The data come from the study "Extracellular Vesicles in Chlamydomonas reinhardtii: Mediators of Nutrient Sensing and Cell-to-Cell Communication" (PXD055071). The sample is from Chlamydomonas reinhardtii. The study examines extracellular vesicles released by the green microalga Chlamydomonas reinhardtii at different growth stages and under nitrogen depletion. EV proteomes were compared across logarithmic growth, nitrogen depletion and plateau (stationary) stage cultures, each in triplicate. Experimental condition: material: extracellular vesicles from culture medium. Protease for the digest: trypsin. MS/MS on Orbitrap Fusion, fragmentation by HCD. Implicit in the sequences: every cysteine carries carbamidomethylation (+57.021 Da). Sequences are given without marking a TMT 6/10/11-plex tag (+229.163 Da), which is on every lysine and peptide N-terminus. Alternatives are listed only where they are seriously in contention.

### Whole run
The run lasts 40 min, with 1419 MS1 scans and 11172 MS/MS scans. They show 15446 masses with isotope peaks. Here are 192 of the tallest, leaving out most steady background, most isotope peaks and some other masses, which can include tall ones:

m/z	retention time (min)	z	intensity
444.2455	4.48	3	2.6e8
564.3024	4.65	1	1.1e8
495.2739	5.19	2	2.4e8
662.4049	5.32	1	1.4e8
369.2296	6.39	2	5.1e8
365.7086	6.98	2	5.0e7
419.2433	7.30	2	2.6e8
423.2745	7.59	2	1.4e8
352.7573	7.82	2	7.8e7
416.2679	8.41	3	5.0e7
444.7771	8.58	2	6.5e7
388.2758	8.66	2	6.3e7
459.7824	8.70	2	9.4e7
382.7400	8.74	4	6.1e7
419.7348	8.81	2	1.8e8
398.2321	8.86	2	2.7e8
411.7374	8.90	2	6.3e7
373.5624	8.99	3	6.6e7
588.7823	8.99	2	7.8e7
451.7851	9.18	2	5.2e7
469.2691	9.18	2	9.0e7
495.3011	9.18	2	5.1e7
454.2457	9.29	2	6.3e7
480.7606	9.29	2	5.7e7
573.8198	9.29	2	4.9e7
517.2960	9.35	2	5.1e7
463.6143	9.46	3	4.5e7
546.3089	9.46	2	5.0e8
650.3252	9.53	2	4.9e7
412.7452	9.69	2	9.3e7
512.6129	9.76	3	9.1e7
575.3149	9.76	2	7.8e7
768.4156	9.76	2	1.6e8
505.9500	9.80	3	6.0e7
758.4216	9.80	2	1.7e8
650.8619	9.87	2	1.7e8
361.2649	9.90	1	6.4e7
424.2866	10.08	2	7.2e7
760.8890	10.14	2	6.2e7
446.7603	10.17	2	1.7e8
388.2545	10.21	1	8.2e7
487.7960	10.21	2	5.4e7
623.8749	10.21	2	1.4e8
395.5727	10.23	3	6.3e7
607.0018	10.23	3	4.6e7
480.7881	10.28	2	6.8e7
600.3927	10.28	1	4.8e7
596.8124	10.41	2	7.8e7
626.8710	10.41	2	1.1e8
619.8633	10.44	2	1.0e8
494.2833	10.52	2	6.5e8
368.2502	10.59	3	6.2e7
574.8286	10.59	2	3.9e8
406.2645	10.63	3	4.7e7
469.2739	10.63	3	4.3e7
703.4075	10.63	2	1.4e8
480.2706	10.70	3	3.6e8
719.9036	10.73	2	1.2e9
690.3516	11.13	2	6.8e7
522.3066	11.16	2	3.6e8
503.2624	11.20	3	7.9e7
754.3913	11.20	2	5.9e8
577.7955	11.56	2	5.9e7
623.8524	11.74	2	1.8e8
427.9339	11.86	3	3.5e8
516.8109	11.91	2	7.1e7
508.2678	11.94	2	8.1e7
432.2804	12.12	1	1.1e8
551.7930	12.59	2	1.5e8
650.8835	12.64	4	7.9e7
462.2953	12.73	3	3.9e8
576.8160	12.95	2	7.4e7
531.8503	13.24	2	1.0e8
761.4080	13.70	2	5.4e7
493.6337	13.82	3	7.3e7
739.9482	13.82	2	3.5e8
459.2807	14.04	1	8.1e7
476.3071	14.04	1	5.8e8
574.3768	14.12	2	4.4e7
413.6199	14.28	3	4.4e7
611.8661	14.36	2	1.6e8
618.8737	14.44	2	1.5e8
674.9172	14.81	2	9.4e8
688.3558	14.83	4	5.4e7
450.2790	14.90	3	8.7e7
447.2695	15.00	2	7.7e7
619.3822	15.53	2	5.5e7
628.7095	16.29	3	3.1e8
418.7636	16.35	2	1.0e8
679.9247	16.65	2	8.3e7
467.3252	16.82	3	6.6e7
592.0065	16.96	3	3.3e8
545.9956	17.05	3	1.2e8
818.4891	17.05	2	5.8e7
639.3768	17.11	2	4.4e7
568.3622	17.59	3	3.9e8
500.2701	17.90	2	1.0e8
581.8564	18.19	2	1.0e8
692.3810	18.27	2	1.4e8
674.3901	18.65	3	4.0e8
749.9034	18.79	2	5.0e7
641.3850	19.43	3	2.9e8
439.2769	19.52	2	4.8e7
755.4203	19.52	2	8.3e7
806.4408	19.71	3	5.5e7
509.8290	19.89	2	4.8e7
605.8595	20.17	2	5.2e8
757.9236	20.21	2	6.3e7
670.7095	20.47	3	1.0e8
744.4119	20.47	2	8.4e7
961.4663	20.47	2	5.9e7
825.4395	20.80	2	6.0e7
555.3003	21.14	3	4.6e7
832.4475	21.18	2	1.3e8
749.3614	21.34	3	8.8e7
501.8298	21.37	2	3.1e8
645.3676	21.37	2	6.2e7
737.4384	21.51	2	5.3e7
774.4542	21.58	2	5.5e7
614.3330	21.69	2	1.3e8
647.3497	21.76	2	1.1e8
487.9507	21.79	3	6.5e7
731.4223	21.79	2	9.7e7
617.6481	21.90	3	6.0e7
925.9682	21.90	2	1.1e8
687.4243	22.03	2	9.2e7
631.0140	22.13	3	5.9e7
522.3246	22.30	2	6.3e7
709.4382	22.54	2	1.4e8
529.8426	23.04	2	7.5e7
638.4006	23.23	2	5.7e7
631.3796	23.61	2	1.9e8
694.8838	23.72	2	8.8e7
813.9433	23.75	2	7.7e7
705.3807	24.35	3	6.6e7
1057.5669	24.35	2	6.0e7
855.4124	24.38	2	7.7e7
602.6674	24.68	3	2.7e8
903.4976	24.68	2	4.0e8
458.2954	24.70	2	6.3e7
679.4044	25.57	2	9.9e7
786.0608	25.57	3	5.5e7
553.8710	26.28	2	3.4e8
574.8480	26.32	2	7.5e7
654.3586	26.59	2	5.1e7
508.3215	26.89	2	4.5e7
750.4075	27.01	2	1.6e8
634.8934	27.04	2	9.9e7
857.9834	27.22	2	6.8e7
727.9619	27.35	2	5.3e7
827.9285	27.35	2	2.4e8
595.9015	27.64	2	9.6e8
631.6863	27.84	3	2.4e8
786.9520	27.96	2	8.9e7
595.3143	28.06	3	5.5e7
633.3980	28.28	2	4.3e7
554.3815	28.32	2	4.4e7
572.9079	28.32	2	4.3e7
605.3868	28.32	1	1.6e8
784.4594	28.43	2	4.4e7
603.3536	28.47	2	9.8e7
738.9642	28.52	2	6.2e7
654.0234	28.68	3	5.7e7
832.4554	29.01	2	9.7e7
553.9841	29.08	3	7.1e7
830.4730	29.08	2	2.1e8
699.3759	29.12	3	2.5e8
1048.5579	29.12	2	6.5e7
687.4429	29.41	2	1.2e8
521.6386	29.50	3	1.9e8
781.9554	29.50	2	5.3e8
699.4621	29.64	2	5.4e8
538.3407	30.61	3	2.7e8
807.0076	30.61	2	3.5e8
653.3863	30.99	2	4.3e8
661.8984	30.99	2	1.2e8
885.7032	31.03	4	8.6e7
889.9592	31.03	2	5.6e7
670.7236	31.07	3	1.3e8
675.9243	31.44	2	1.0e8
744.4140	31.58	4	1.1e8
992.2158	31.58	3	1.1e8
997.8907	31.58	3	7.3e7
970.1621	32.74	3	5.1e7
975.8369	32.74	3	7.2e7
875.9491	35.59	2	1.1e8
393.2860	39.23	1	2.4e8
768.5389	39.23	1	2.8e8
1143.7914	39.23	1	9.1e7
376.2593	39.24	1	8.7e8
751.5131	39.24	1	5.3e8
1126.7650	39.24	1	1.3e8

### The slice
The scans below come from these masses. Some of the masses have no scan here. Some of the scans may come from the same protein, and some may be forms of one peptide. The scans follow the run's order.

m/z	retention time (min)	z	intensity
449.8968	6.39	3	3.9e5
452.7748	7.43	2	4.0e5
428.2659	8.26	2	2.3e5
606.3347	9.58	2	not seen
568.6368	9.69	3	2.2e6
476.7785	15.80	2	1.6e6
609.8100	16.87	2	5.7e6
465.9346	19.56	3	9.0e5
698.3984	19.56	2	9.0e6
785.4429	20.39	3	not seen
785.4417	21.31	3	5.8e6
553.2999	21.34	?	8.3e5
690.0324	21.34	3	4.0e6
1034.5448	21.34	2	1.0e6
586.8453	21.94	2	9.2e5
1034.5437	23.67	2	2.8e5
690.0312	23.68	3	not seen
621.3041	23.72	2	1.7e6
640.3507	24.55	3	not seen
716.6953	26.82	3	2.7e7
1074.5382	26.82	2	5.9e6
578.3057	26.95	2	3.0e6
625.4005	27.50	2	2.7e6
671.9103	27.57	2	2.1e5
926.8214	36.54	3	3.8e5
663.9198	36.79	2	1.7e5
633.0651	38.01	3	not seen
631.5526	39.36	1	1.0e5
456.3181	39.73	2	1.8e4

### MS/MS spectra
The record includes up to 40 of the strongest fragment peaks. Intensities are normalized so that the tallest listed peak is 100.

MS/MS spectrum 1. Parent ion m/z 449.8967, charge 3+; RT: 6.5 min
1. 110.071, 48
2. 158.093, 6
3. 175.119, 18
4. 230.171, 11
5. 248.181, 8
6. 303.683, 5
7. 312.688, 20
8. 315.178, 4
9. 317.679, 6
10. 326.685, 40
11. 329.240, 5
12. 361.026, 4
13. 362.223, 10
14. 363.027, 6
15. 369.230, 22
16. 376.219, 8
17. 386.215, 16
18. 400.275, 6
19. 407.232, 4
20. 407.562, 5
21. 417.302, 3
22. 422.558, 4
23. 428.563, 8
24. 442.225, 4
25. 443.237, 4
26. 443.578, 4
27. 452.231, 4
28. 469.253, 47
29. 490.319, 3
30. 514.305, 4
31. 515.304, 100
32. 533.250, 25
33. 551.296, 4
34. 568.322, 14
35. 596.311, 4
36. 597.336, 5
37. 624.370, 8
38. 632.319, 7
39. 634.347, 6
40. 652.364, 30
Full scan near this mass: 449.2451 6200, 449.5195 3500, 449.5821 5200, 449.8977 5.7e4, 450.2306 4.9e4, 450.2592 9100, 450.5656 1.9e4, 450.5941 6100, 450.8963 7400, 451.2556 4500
Likeliest peptide: VADHVM(+15.99)AGM(+15.99)R
How sure: 0.99
Protein: Ferroxidase-like protein (FOX1, Q8LL91)
Peak annotations:
175.12 y1
329.24 b1
400.28 b2
515.30 b3
652.36 b4
326.69 b4^2
376.22 b5^2
158.09 y1-17
315.18 y3-64
386.22 y4-64
533.25 y5-64
632.32 y6-64
634.35 b4-18
317.68 b4-18^2
624.37 a4
428.56 p-64^3
110.07 imm. H
230.17 whole tag

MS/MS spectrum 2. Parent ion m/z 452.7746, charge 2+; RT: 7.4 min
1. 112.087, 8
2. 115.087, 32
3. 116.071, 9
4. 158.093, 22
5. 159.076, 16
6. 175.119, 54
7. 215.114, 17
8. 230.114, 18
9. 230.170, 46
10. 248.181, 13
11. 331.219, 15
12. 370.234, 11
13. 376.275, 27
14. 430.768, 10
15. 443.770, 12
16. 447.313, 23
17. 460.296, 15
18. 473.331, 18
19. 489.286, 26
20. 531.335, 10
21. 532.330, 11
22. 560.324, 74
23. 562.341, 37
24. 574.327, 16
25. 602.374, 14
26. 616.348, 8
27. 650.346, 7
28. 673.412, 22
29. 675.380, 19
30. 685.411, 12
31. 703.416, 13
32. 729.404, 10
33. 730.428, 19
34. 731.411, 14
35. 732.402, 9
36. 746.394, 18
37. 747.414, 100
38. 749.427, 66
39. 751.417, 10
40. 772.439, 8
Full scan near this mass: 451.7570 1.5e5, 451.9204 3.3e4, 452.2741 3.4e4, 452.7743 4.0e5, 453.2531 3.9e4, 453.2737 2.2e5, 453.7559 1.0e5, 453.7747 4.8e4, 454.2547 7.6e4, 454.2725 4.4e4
Likeliest peptide: TSAALGR
How sure: 0.98
Protein: Ubiquitin carboxyl-terminal hydrolase (CHLRE_17g726050v5, A0A2K3CQM1)
Peak annotations:
175.12 y1
574.33 y6
331.22 b1
489.29 b3
560.32 b4
673.41 b5
730.43 b6
158.09 y1-17
215.11 y2-17
532.33 a4
443.77 p-18^2
230.11 internal SAA
112.09 imm. R-17
230.17 whole tag

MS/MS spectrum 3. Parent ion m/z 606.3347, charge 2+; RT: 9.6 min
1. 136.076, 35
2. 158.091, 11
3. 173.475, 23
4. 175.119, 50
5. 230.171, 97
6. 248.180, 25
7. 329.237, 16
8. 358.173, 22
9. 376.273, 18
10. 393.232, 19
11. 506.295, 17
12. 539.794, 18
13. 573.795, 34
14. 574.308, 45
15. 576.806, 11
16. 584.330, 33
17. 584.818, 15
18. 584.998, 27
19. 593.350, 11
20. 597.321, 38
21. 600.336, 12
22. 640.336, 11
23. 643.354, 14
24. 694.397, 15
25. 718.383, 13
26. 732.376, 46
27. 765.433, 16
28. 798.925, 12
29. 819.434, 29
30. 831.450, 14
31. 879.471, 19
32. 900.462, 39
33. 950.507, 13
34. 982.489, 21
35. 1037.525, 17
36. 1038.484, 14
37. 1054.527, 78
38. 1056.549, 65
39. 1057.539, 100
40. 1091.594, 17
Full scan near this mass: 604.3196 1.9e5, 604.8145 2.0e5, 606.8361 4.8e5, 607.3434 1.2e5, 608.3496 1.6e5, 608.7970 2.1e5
Likeliest peptide: YTVTANASR
How sure: 0.99
Protein: Ferroxidase-like protein (FOX1, Q8LL91)
Peak annotations:
175.12 y1
718.38 y7
819.43 y8
393.23 b1
593.35 b3
694.40 b4
765.43 b5
879.47 b6
950.51 b7
158.09 y1-17
597.32 p-18^2
358.17 internal TANA
136.08 imm. Y
230.17 whole tag

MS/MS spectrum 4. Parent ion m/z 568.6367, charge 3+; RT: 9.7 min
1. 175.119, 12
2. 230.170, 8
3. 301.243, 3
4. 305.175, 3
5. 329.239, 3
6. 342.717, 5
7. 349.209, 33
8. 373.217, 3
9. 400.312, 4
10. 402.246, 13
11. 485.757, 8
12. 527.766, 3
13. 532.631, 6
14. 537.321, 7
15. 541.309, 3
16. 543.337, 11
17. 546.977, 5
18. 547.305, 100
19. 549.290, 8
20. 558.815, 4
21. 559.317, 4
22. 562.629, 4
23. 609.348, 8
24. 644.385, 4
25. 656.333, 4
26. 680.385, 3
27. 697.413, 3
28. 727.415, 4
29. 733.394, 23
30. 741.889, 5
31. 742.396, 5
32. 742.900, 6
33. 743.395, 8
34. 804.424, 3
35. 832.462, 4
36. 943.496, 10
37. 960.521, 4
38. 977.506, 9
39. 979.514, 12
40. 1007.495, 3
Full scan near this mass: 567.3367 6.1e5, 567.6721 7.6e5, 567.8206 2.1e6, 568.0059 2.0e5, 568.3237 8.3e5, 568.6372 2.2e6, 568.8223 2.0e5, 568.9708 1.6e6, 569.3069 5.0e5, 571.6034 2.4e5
Likeliest peptide: VVDTM(+15.99)TDAPRPTR
How sure: 0.99
Protein: Pyruvate kinase (CHLRE_02g147900v5, A0A2K3E3L1)
Peak annotations:
175.12 y1
373.22 y3
697.41 y6
349.21 y6^2
329.24 b1
543.34 b3
644.39 b4
1007.50 b7
609.35 y5-17
305.18 y5-17^2
680.39 y6-17
727.42 b5-64
943.50 b7-64
301.24 a1
400.31 a2
547.31 p-64^3
562.63 p-18^3
230.17 whole tag

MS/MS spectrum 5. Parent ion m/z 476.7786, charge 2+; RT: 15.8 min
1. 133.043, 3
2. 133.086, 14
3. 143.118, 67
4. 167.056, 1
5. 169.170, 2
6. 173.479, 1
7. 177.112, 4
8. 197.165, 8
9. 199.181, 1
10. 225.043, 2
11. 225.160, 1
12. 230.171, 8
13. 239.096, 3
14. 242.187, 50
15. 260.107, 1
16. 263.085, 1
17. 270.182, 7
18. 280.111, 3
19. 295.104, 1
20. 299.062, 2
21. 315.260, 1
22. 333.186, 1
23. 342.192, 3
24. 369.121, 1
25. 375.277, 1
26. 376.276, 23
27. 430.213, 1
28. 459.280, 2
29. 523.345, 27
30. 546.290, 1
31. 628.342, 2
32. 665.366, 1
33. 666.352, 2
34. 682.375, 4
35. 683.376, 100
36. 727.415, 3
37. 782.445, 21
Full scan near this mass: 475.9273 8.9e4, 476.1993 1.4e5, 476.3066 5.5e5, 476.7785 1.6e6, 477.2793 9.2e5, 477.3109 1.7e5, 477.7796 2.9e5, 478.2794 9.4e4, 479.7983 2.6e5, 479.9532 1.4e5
Likeliest peptide: no confident match

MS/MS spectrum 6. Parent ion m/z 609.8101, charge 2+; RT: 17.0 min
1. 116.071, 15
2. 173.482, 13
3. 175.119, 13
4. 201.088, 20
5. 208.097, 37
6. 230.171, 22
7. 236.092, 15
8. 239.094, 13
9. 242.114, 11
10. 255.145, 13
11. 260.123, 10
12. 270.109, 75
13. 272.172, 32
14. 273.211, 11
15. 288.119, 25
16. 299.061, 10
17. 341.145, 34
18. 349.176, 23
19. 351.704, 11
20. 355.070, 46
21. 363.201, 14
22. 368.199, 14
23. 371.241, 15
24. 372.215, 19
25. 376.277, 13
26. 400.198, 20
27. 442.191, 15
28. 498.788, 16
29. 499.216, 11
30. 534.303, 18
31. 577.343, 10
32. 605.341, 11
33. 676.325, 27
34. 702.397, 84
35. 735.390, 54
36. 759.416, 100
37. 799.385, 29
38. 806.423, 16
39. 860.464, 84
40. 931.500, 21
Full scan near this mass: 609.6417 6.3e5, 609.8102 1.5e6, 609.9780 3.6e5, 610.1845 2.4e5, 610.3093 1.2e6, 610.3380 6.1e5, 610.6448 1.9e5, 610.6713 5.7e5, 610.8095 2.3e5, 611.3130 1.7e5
Likeliest peptide: unidentified

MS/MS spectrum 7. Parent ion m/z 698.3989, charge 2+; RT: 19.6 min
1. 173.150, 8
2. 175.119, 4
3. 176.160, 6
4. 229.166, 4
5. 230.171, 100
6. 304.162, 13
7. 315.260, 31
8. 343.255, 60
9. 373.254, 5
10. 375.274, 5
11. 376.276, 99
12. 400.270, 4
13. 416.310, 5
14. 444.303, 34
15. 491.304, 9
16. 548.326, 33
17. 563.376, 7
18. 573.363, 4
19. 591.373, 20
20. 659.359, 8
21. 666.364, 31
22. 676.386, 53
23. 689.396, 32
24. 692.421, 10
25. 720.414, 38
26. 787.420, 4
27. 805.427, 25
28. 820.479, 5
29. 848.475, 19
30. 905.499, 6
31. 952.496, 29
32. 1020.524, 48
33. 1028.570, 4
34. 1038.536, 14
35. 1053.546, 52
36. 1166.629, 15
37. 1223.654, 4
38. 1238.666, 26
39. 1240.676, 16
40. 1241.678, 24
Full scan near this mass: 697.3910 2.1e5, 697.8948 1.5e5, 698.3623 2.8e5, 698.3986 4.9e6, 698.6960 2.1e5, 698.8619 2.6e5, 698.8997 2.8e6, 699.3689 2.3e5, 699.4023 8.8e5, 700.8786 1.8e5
Likeliest peptide: LTFEQGDK
How sure: 0.99
Protein: Ferroxidase-like protein (FOX1, Q8LL91)
Peak annotations:
376.28 y1
491.30 y2
548.33 y3
676.39 y4
805.43 y5
952.50 y6
1053.55 y7
343.26 b1
444.30 b2
591.37 b3
720.41 b4
848.48 b5
905.50 b6
1020.52 b7
659.36 y4-17
787.42 y5-18
573.36 b3-18
315.26 a1
416.31 a2
563.38 a3
692.42 a4
820.48 a5
689.40 p-18^2
230.17 whole tag

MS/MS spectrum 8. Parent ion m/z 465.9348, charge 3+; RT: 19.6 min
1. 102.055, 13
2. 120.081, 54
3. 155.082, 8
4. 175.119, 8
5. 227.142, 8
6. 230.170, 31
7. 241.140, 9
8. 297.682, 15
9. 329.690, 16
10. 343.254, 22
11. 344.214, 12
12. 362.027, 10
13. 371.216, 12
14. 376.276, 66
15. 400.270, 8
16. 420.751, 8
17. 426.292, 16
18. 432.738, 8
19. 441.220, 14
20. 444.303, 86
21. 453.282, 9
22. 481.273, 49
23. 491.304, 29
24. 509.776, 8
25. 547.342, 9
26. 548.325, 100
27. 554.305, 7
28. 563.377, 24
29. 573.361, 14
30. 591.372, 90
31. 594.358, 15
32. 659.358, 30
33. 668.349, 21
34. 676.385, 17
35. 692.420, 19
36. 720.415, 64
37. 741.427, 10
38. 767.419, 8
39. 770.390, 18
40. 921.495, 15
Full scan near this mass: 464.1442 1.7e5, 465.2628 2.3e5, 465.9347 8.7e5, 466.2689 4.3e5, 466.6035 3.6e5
Same neutral mass as scan 7, in a different charge state and at about the same time. Recurring here: scan 7's b1, b2, b3, b4, y1, y2, y3 and y4.
Likeliest peptide: LTFEQGDK
How sure: 0.99
Protein: Ferroxidase-like protein (FOX1, Q8LL91)
Peak annotations:
376.28 y1
491.30 y2
548.33 y3
676.39 y4
343.25 b1
444.30 b2
591.37 b3
720.42 b4
659.36 y4-17
329.69 y4-18^2
426.29 b2-18
573.36 b3-18
563.38 a3
692.42 a4
102.06 imm. E
120.08 imm. F
230.17 whole tag
Probable co-eluting peptide: NHLFVPGPVNIHER [z=4] - y1 175.12, y3 441.22, b2 481.27, y4 554.31, b3 594.36, y5 668.35, b4 741.43, y6 767.42, y8 921.50

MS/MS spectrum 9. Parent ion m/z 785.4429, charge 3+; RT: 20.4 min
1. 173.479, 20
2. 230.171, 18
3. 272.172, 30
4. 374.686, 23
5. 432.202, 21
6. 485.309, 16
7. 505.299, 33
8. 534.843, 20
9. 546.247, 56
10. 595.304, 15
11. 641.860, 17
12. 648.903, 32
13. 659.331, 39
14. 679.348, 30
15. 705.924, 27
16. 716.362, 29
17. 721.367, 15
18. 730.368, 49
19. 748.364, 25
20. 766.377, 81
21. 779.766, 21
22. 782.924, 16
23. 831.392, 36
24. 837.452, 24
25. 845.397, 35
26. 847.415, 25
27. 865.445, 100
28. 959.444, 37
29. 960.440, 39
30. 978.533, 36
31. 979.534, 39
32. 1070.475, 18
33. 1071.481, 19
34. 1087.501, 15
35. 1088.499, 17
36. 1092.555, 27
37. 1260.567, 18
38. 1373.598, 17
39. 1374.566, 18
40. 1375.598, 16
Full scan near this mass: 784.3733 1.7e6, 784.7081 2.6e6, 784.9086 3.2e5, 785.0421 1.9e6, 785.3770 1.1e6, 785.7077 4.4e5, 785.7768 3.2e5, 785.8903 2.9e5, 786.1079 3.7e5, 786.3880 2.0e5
Likeliest peptide: KEPVGVIDNIDGSSPNVR
How sure: 0.90
Protein: Calcium/calmodulin-dependent protein kinase II association-domain domain-containing protein (CHLRE_16g661850v5, A0A2K3CTK5)
Peak annotations:
716.36 y7
831.39 y8
485.31 b5^2
534.84 b6^2
648.90 b8^2
705.92 b9^2
779.77 p-17^3
230.17 whole tag

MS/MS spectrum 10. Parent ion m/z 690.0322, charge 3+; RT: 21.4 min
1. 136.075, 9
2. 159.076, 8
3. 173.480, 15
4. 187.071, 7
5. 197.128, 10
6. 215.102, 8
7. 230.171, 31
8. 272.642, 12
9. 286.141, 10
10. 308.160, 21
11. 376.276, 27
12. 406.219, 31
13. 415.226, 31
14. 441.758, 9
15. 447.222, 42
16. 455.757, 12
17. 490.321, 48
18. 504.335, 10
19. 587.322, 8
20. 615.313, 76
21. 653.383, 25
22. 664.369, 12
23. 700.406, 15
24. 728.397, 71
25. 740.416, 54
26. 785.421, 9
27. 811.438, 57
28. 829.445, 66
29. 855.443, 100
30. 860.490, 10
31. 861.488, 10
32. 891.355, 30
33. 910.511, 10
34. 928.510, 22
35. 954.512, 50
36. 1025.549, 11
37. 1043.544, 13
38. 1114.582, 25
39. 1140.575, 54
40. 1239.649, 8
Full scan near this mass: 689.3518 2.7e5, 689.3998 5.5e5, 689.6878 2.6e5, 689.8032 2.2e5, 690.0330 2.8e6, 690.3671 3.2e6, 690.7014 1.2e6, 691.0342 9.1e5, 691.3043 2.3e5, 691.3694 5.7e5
Likeliest peptide: GCPALTVN(+0.98)AVDSYNK
How sure: 0.99
Protein: Calcium/calmodulin-dependent protein kinase II association-domain domain-containing protein (CHLRE_16g661850v5, A0A2K3CTK5)
Peak annotations:
376.28 y1
490.32 y2
653.38 y3
740.42 y4
855.44 y5
954.51 y6
1025.55 y7
1140.58 y8
1239.65 y9
811.44 y13^2
447.22 b2
615.31 b4
728.40 b5
829.45 b6
928.51 b7
1043.54 b8
1114.58 b9
910.51 b7-18
587.32 a4
700.41 a5
159.08 internal N(+0.98)A-28
187.07 internal N(+0.98)A
215.10 internal VN(+0.98)
286.14 internal VN(+0.98)A
136.08 imm. Y
230.17 whole tag

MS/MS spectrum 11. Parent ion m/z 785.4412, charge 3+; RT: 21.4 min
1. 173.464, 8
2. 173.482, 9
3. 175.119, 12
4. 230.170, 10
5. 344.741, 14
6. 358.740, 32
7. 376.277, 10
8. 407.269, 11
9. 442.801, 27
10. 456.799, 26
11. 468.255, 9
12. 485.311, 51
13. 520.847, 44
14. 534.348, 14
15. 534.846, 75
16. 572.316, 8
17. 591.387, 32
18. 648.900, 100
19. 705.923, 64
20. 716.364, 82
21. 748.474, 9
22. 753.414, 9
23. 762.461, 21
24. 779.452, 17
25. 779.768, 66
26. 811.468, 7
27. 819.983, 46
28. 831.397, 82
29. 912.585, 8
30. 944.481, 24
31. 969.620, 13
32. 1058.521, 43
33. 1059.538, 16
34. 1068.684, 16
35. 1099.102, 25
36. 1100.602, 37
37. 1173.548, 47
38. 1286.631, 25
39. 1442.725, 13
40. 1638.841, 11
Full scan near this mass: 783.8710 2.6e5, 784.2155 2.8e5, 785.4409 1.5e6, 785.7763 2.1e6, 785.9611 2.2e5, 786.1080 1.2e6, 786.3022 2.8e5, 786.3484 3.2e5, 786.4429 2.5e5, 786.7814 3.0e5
The same precursor as scan 9. Recurring here: scan 9's b5^2, b6^2, b8^2, b9^2, y7 and y8.
Likeliest peptide: KEPVGVIDNIDGSSPNVR
How sure: 0.99
Protein: Calcium/calmodulin-dependent protein kinase II association-domain domain-containing protein (CHLRE_16g661850v5, A0A2K3CTK5)
Peak annotations:
175.12 y1
572.32 y5
716.36 y7
831.40 y8
944.48 y9
1058.52 y10
1173.55 y11
1286.63 y12
1442.73 y14
1638.84 y16
358.74 b2^2
407.27 b3^2
912.59 b4
456.80 b4^2
969.62 b5
485.31 b5^2
1068.68 b6
534.85 b6^2
591.39 b7^2
648.90 b8^2
705.92 b9^2
762.46 b10^2
819.98 b11^2
468.26 y4-17
811.47 b11-17^2
779.77 p-17^3
230.17 whole tag

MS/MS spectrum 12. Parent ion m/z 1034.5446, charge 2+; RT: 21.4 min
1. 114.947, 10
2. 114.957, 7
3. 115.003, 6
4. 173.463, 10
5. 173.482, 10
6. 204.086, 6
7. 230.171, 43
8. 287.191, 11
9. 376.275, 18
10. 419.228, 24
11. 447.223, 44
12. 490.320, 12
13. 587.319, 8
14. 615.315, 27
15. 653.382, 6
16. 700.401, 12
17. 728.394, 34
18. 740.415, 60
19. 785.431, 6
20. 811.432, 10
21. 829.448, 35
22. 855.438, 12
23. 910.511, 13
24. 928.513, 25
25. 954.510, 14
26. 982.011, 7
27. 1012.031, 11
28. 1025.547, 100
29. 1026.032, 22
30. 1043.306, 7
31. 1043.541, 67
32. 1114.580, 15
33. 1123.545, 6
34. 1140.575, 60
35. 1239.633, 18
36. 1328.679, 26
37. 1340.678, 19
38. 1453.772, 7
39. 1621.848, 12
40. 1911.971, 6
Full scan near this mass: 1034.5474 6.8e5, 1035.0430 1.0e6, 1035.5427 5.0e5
Same neutral mass as scan 10, in a different charge state and at about the same time. Shared peaks include that scan's y3, y4, y5, y6, y7, y8, y9 and y13^2.
Likeliest peptide: GCPALTVN(+0.98)AVDSYNK
How sure: 0.99
Protein: Calcium/calmodulin-dependent protein kinase II association-domain domain-containing protein (CHLRE_16g661850v5, A0A2K3CTK5)
Peak annotations:
376.28 y1
490.32 y2
653.38 y3
740.42 y4
855.44 y5
954.51 y6
1025.55 y7
1140.58 y8
1239.63 y9
1340.68 y10
1453.77 y11
1621.85 y13
811.43 y13^2
287.19 b1
447.22 b2
615.32 b4
728.39 b5
829.45 b6
928.51 b7
1043.54 b8
1114.58 b9
1328.68 b11
1123.55 y8-17
910.51 b7-18
419.23 a2
587.32 a4
700.40 a5
1026.03 p-17^2
230.17 whole tag

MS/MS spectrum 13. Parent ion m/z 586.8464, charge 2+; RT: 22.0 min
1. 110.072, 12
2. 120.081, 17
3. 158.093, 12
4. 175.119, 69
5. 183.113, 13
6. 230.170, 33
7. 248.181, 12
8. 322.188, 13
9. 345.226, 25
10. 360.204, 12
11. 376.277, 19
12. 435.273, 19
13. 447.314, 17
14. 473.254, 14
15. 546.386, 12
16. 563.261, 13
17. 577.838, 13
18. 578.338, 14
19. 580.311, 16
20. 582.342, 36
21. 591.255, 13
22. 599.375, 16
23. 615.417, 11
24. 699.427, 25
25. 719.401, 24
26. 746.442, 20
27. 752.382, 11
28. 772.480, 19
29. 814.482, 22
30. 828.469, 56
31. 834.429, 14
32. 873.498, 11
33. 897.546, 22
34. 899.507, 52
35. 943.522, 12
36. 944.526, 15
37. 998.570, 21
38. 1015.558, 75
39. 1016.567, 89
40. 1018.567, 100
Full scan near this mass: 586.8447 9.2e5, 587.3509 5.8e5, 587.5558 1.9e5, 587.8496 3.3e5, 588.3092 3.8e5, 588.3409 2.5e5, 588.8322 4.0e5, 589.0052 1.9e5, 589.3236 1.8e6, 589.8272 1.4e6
Likeliest peptide: ENILEAVR
How sure: 0.98
Protein: Aminotransferase class I/classII large domain-containing protein (CHLRE_17g734200v5, A8IW39)
Peak annotations:
175.12 y1
345.23 y3
814.48 y7
473.25 b2
699.43 b4
828.47 b5
899.51 b6
998.57 b7
158.09 y1-17
577.84 p-18^2
578.34 p-17^2
230.17 whole tag

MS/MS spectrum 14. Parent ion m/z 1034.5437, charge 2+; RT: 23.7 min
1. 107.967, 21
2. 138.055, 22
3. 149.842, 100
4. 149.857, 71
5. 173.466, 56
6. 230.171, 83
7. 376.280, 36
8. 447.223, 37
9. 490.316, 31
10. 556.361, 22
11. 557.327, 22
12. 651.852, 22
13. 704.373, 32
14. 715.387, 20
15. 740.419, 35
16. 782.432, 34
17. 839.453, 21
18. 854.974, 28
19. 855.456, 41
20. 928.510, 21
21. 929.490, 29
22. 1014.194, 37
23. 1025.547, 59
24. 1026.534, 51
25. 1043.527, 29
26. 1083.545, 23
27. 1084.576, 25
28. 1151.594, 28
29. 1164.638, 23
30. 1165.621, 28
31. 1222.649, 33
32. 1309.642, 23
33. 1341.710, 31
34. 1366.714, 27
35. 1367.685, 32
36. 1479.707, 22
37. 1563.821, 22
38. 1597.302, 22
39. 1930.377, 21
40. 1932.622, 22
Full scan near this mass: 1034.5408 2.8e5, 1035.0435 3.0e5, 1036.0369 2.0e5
Same precursor as scan 12, but 2 min later. Shared peaks include that scan's b2, b7, b8, y1, y2, y4, y5 and y7.
Likeliest peptide: GCPALTVN(+0.98)AVDSYNK
How sure: 0.98
Protein: Calcium/calmodulin-dependent protein kinase II association-domain domain-containing protein (CHLRE_16g661850v5, A0A2K3CTK5)
Peak annotations:
376.28 y1
490.32 y2
740.42 y4
855.46 y5
1025.55 y7
447.22 b2
928.51 b7
1043.53 b8
230.17 whole tag

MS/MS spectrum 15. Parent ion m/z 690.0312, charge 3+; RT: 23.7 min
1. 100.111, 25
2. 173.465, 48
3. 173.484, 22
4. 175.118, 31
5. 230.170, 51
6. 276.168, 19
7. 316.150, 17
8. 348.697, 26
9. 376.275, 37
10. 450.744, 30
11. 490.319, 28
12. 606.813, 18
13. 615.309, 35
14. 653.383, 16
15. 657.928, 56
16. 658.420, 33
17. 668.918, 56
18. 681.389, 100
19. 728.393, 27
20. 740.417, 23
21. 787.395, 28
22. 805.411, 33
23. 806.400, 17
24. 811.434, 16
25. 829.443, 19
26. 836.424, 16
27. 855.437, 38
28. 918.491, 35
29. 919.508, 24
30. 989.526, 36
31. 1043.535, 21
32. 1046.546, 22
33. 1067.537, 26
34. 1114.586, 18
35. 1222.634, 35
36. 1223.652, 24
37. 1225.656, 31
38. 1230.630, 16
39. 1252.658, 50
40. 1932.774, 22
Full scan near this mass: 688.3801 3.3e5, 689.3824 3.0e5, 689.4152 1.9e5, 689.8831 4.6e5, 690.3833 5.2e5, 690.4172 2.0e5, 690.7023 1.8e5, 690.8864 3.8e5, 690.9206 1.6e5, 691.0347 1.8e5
The same neutral mass as scan 14, in a different charge state and at about the same time. Shared peaks include that scan's b8, y1, y2, y4 and y5.
Likeliest peptide: GCPALTVN(+0.98)AVDSYNK
How sure: 0.98
Protein: Calcium/calmodulin-dependent protein kinase II association-domain domain-containing protein (CHLRE_16g661850v5, A0A2K3CTK5)
Peak annotations:
376.28 y1
490.32 y2
653.38 y3
740.42 y4
855.44 y5
811.43 y13^2
615.31 b4
728.39 b5
829.44 b6
1043.54 b8
1114.59 b9
1222.63 y9-17
316.15 internal TVN(+0.98)
230.17 whole tag

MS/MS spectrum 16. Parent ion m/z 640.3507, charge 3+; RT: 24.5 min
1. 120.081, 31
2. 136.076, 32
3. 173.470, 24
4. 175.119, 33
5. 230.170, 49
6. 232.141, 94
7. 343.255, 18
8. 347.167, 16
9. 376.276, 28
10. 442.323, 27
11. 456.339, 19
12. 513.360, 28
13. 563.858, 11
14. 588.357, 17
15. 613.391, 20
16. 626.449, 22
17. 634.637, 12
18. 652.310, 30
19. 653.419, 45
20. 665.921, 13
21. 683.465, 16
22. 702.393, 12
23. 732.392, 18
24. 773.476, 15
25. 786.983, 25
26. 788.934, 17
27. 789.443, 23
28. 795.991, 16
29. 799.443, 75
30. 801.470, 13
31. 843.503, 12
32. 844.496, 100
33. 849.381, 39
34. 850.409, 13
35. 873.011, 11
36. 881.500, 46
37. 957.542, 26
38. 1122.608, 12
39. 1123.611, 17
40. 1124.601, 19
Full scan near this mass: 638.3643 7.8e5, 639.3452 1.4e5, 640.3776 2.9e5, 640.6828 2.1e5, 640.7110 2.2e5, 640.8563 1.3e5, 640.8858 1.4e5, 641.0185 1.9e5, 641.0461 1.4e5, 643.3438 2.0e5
Likeliest peptide: AVLIGCNYPGTNAALR
How sure: 0.99
Protein: Peptidase C14 caspase domain-containing protein (CHLRE_03g184700v5, A8IRH4)
Peak annotations:
175.12 y1
702.39 y7
799.44 y8
513.36 b3
626.45 b4
683.47 b5
843.50 b6
957.54 b7
136.08 imm. Y
230.17 whole tag

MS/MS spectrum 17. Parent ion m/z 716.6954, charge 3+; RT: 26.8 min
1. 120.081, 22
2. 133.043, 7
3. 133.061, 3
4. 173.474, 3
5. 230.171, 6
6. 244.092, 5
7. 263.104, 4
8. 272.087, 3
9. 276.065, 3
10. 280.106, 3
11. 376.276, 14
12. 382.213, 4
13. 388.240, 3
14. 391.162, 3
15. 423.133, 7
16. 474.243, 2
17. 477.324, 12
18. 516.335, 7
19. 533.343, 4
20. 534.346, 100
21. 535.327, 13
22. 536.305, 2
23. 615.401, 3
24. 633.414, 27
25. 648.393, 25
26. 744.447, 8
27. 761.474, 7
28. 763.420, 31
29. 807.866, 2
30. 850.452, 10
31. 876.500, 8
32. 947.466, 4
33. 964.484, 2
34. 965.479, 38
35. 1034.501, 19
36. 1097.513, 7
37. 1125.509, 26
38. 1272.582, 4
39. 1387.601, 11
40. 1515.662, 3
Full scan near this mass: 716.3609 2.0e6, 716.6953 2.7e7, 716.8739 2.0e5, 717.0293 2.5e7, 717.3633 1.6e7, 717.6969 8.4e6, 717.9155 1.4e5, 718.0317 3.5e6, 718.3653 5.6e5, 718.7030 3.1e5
Likeliest peptide: GTFLDSDCFDQVGTK
How sure: 0.99
Protein: a variant or close relative of Calcium/calmodulin-dependent protein kinase II association-domain domain-containing protein (CHLRE_16g661850v5, A0A2K3CTK5)
Peak annotations:
376.28 y1
477.32 y2
534.35 y3
633.41 y4
761.47 y5
876.50 y6
388.24 b2
648.39 b4
763.42 b5
850.45 b6
965.48 b7
1125.51 b8
1272.58 b9
1387.60 b10
1515.66 b11
516.34 y3-18
615.40 y4-18
744.45 y5-17
947.47 b7-18
1097.51 a8
244.09 internal DQ
263.10 internal FD
276.07 internal DC
391.16 internal FDQ
423.13 internal DCF
120.08 imm. F
133.04 imm. C(cam)
230.17 whole tag

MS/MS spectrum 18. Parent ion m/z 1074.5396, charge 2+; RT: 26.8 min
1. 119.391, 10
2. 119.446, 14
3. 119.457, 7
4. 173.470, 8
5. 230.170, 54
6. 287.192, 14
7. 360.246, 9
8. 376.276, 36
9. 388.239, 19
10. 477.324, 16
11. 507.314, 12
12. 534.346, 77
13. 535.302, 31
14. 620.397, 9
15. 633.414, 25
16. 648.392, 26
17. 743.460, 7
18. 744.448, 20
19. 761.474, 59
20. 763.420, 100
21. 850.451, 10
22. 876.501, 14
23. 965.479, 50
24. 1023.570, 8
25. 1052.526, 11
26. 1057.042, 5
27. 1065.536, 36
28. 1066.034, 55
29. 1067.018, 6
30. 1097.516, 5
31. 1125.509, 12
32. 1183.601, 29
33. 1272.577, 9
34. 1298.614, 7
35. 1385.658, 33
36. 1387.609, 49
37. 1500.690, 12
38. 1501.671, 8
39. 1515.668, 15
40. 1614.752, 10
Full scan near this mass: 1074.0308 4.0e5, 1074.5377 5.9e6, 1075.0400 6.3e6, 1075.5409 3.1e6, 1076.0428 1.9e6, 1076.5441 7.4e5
Same neutral mass as scan 17, at another charge and at about the same time. Recurring here: that scan's b10, b11, y1, y2, y3, y4, y5 and y6.
Likeliest peptide: GTFLDSDCFDQVGTK
How sure: 0.99
Protein: a variant or close relative of Calcium/calmodulin-dependent protein kinase II association-domain domain-containing protein (CHLRE_16g661850v5, A0A2K3CTK5)
Peak annotations:
376.28 y1
477.32 y2
534.35 y3
633.41 y4
761.47 y5
876.50 y6
1023.57 y7
1183.60 y8
1385.66 y10
1500.69 y11
287.19 b1
388.24 b2
648.39 b4
763.42 b5
850.45 b6
965.48 b7
1125.51 b8
1272.58 b9
1387.61 b10
1515.67 b11
743.46 y5-18
744.45 y5-17
360.25 a2
507.31 a3
620.40 a4
1097.52 a8
1065.54 p-18^2
1066.03 p-17^2
230.17 whole tag

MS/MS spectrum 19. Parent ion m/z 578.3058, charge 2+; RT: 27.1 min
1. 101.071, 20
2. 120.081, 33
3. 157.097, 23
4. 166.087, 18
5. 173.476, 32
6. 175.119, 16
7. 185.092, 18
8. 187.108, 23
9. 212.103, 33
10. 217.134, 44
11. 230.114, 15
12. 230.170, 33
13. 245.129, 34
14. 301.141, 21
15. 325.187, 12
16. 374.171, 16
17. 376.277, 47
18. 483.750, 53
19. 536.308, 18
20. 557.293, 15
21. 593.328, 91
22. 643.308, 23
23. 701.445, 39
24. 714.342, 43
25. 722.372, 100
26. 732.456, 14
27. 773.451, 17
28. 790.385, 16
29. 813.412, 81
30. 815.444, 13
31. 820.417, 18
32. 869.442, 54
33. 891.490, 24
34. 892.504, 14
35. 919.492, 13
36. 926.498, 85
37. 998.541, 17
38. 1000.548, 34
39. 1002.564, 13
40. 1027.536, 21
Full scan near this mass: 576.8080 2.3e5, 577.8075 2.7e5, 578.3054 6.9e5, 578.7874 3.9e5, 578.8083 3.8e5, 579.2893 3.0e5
Likeliest peptide: unassigned

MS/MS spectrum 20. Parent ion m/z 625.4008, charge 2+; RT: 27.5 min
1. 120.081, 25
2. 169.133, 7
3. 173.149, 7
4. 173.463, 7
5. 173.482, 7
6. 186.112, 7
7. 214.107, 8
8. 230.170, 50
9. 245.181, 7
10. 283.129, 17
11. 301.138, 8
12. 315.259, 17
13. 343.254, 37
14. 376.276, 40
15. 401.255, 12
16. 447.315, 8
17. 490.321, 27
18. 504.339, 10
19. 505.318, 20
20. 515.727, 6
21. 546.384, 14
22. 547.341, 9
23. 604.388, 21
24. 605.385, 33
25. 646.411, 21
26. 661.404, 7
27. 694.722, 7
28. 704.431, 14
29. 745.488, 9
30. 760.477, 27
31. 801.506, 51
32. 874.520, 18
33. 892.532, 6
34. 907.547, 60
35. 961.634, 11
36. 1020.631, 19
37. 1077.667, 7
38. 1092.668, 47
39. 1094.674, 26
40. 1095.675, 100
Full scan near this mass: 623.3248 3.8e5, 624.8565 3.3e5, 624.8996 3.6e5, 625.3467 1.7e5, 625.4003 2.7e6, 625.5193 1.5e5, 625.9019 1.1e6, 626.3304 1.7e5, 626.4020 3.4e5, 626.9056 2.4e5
Likeliest peptide: LFGVVEK
How sure: 0.99
Protein: PPM-type phosphatase domain-containing protein (CHLRE_08g365632v5, A0A2K3DGU8)
Peak annotations:
376.28 y1
505.32 y2
604.39 y3
760.48 y5
907.55 y6
343.25 b1
490.32 b2
547.34 b3
646.41 b4
745.49 b5
874.52 b6
315.26 a1
120.08 imm. F
230.17 whole tag

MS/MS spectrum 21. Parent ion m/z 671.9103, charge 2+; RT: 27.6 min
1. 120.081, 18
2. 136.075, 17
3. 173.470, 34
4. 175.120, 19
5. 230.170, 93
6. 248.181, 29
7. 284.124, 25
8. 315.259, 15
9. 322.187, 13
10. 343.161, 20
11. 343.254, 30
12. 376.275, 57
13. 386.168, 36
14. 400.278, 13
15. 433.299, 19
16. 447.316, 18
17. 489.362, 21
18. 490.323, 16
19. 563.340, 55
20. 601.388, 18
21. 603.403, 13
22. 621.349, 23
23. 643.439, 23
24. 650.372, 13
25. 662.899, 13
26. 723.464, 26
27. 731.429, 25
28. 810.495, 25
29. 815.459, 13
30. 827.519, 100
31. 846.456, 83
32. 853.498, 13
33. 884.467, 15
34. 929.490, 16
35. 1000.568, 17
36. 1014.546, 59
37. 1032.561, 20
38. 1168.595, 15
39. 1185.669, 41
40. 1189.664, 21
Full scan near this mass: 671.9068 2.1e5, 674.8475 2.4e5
Likeliest peptide: IFYSLNK
How sure: 0.98
Protein: EF-hand domain-containing protein (CHLRE_06g260600v5, A0A2K3DMN5)
Peak annotations:
376.28 y1
603.40 y3
1000.57 y6
343.25 b1
490.32 b2
853.50 b5
315.26 a1
662.90 p-18^2
120.08 imm. F
136.08 imm. Y
230.17 whole tag

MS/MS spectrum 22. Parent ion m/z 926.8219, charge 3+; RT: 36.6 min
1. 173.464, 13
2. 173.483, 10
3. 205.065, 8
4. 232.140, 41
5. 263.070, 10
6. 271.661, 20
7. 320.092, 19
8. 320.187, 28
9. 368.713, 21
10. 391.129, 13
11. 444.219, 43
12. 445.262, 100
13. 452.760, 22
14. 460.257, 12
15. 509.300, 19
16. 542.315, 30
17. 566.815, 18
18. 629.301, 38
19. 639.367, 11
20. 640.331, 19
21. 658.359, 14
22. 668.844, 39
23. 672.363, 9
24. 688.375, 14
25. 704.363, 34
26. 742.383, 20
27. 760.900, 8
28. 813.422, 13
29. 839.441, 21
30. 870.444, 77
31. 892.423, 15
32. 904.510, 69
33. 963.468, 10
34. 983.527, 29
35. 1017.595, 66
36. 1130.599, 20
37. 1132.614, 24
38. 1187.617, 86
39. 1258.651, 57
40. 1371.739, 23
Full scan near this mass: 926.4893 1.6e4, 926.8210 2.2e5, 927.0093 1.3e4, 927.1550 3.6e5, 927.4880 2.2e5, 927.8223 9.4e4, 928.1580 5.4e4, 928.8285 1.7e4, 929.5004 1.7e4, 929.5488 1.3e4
Likeliest peptide: SGAPPPPAIDM(+15.99)GALAGFLGALGQPDGR
How sure: 0.99
Protein: Peptidase C14 caspase domain-containing protein (CHLRE_03g184700v5, A8IRH4)
Peak annotations:
232.14 y2
444.22 y4
629.30 y6
742.38 y7
813.42 y8
870.44 y9
983.53 y10
1130.60 y11
1187.62 y12
1258.65 y13
1371.74 y14
445.26 b3
542.32 b4
639.37 b5
904.51 b8
1017.60 b9
1132.61 b10
205.07 internal M(+15.99)G
263.07 internal DM(+15.99)
320.09 internal DM(+15.99)G
391.13 internal DM(+15.99)GA
460.26 internal PPPPA

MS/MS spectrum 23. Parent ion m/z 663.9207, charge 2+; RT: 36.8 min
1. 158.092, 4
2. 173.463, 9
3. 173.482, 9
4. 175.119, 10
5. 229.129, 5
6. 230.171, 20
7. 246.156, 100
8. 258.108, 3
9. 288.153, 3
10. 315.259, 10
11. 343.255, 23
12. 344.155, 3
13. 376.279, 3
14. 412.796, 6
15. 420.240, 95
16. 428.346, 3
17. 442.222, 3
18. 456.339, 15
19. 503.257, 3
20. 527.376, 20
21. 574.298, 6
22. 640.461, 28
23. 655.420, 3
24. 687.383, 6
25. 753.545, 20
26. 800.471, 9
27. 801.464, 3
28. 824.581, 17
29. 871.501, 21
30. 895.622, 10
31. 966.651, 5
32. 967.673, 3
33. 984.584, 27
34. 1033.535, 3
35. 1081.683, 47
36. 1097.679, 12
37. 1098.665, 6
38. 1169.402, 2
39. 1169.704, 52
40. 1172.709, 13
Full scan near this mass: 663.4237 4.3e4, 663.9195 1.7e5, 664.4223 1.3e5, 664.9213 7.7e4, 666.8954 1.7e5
Likeliest peptide: LLALLAAADAR
How sure: 0.99
Protein: Cytochrome P450 (CHLRE_07g357157v5, A0A2K3DLQ3)
Peak annotations:
175.12 y1
246.16 y2
503.26 y5
574.30 y6
687.38 y7
800.47 y8
871.50 y9
984.58 y10
343.26 b1
456.34 b2
527.38 b3
640.46 b4
753.55 b5
824.58 b6
895.62 b7
966.65 b8
1081.68 b9
158.09 y1-17
229.13 y2-17
344.16 y3-17
315.26 a1
428.35 a2
258.11 internal AAD
230.17 whole tag

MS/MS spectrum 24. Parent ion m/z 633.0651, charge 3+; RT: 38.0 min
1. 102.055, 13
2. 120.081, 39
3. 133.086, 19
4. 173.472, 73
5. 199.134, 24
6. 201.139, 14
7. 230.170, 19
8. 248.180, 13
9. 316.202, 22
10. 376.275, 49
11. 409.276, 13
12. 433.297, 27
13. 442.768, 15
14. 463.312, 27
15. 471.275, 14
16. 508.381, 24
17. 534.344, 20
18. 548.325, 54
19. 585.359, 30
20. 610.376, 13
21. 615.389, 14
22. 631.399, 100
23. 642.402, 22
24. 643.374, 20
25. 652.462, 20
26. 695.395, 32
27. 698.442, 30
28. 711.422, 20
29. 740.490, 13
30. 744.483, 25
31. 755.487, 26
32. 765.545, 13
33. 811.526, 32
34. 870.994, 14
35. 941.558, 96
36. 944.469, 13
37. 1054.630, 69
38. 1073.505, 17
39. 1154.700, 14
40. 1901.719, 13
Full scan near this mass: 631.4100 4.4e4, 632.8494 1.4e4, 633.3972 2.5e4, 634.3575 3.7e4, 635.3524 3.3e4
Likeliest peptide: ALEVLEGLVLPGTK
How sure: 0.99
Protein: CCT-theta (CHLRE_03g168450v5, A8IF08)
Peak annotations:
376.28 y1
534.34 y3
631.40 y4
316.20 y4^2
744.48 y5
642.40 b4
755.49 b5
941.56 b7
1054.63 b8
102.06 imm. E
230.17 whole tag

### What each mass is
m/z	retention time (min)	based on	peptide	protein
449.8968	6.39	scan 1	VADHVM(+15.99)AGM(+15.99)R	FOX1
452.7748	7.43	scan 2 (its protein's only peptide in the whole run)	TSAALGR	Ubiquitin carboxyl-terminal hydrolase (A0A2K3CQM1) (rests on one peptide)
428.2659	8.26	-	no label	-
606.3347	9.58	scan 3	YTVTANASR	FOX1
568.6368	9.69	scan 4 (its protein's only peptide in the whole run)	VVDTM(+15.99)TDAPRPTR	Pyruvate kinase (A0A2K3E3L1) (rests on one peptide)
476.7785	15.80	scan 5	no label	-
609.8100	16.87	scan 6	no label	-
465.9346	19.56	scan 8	LTFEQGDK	FOX1
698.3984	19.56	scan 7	LTFEQGDK	FOX1
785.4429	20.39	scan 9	KEPVGVIDNIDGSSPNVR	Calcium/calmodulin-dependent protein kinase II association-domain domain-containing protein (A0A2K3CTK5)
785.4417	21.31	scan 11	KEPVGVIDNIDGSSPNVR	Calcium/calmodulin-dependent protein kinase II association-domain domain-containing protein (A0A2K3CTK5)
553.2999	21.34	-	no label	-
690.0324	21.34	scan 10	GCPALTVN(+0.98)AVDSYNK	Calcium/calmodulin-dependent protein kinase II association-domain domain-containing protein (A0A2K3CTK5)
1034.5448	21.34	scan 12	GCPALTVN(+0.98)AVDSYNK	Calcium/calmodulin-dependent protein kinase II association-domain domain-containing protein (A0A2K3CTK5)
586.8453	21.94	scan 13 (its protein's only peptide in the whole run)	ENILEAVR	Aminotransferase class I/classII large domain-containing protein (A8IW39) (rests on one peptide)
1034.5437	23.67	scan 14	GCPALTVN(+0.98)AVDSYNK	Calcium/calmodulin-dependent protein kinase II association-domain domain-containing protein (A0A2K3CTK5)
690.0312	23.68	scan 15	GCPALTVN(+0.98)AVDSYNK	Calcium/calmodulin-dependent protein kinase II association-domain domain-containing protein (A0A2K3CTK5)
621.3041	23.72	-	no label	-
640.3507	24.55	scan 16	AVLIGCNYPGTNAALR	Peptidase C14 caspase domain-containing protein (A8IRH4)
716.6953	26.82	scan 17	GTFLDSDCFDQVGTK	a variant or close relative of Calcium/calmodulin-dependent protein kinase II association-domain domain-containing protein (A0A2K3CTK5)
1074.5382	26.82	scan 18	GTFLDSDCFDQVGTK	a variant or close relative of Calcium/calmodulin-dependent protein kinase II association-domain domain-containing protein (A0A2K3CTK5)
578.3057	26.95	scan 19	no label	-
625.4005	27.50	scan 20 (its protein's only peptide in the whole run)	LFGVVEK	PPM-type phosphatase domain-containing protein (A0A2K3DGU8) (rests on one peptide)
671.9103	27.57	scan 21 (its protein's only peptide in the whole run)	IFYSLNK	EF-hand domain-containing protein (A0A2K3DMN5) (rests on one peptide)
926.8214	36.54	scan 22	SGAPPPPAIDM(+15.99)GALAGFLGALGQPDGR	Peptidase C14 caspase domain-containing protein (A8IRH4)
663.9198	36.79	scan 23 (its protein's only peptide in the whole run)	LLALLAAADAR	Cytochrome P450 (A0A2K3DLQ3) (rests on one peptide)
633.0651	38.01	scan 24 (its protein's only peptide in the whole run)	ALEVLEGLVLPGTK	CCT-theta (A8IF08) (rests on one peptide)
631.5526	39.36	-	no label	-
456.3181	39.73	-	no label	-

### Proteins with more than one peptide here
- Scans 1, 3, 7 and 8: 3 peptides of Ferroxidase-like protein (FOX1, Q8LL91). These scans cover residues 708-715, 775-784 and 787-795 of its 1142 residues.
- Scans 9, 10, 11, 12, 14, 15, 17 and 18: 3 peptides of Calcium/calmodulin-dependent protein kinase II association-domain domain-containing protein (CHLRE_16g661850v5, A0A2K3CTK5) or of its close relatives.
- Scans 16 and 22: 2 peptides of Peptidase C14 caspase domain-containing protein (CHLRE_03g184700v5, A8IRH4). These scans cover residues 6-21 and 159-185 of its 409 residues.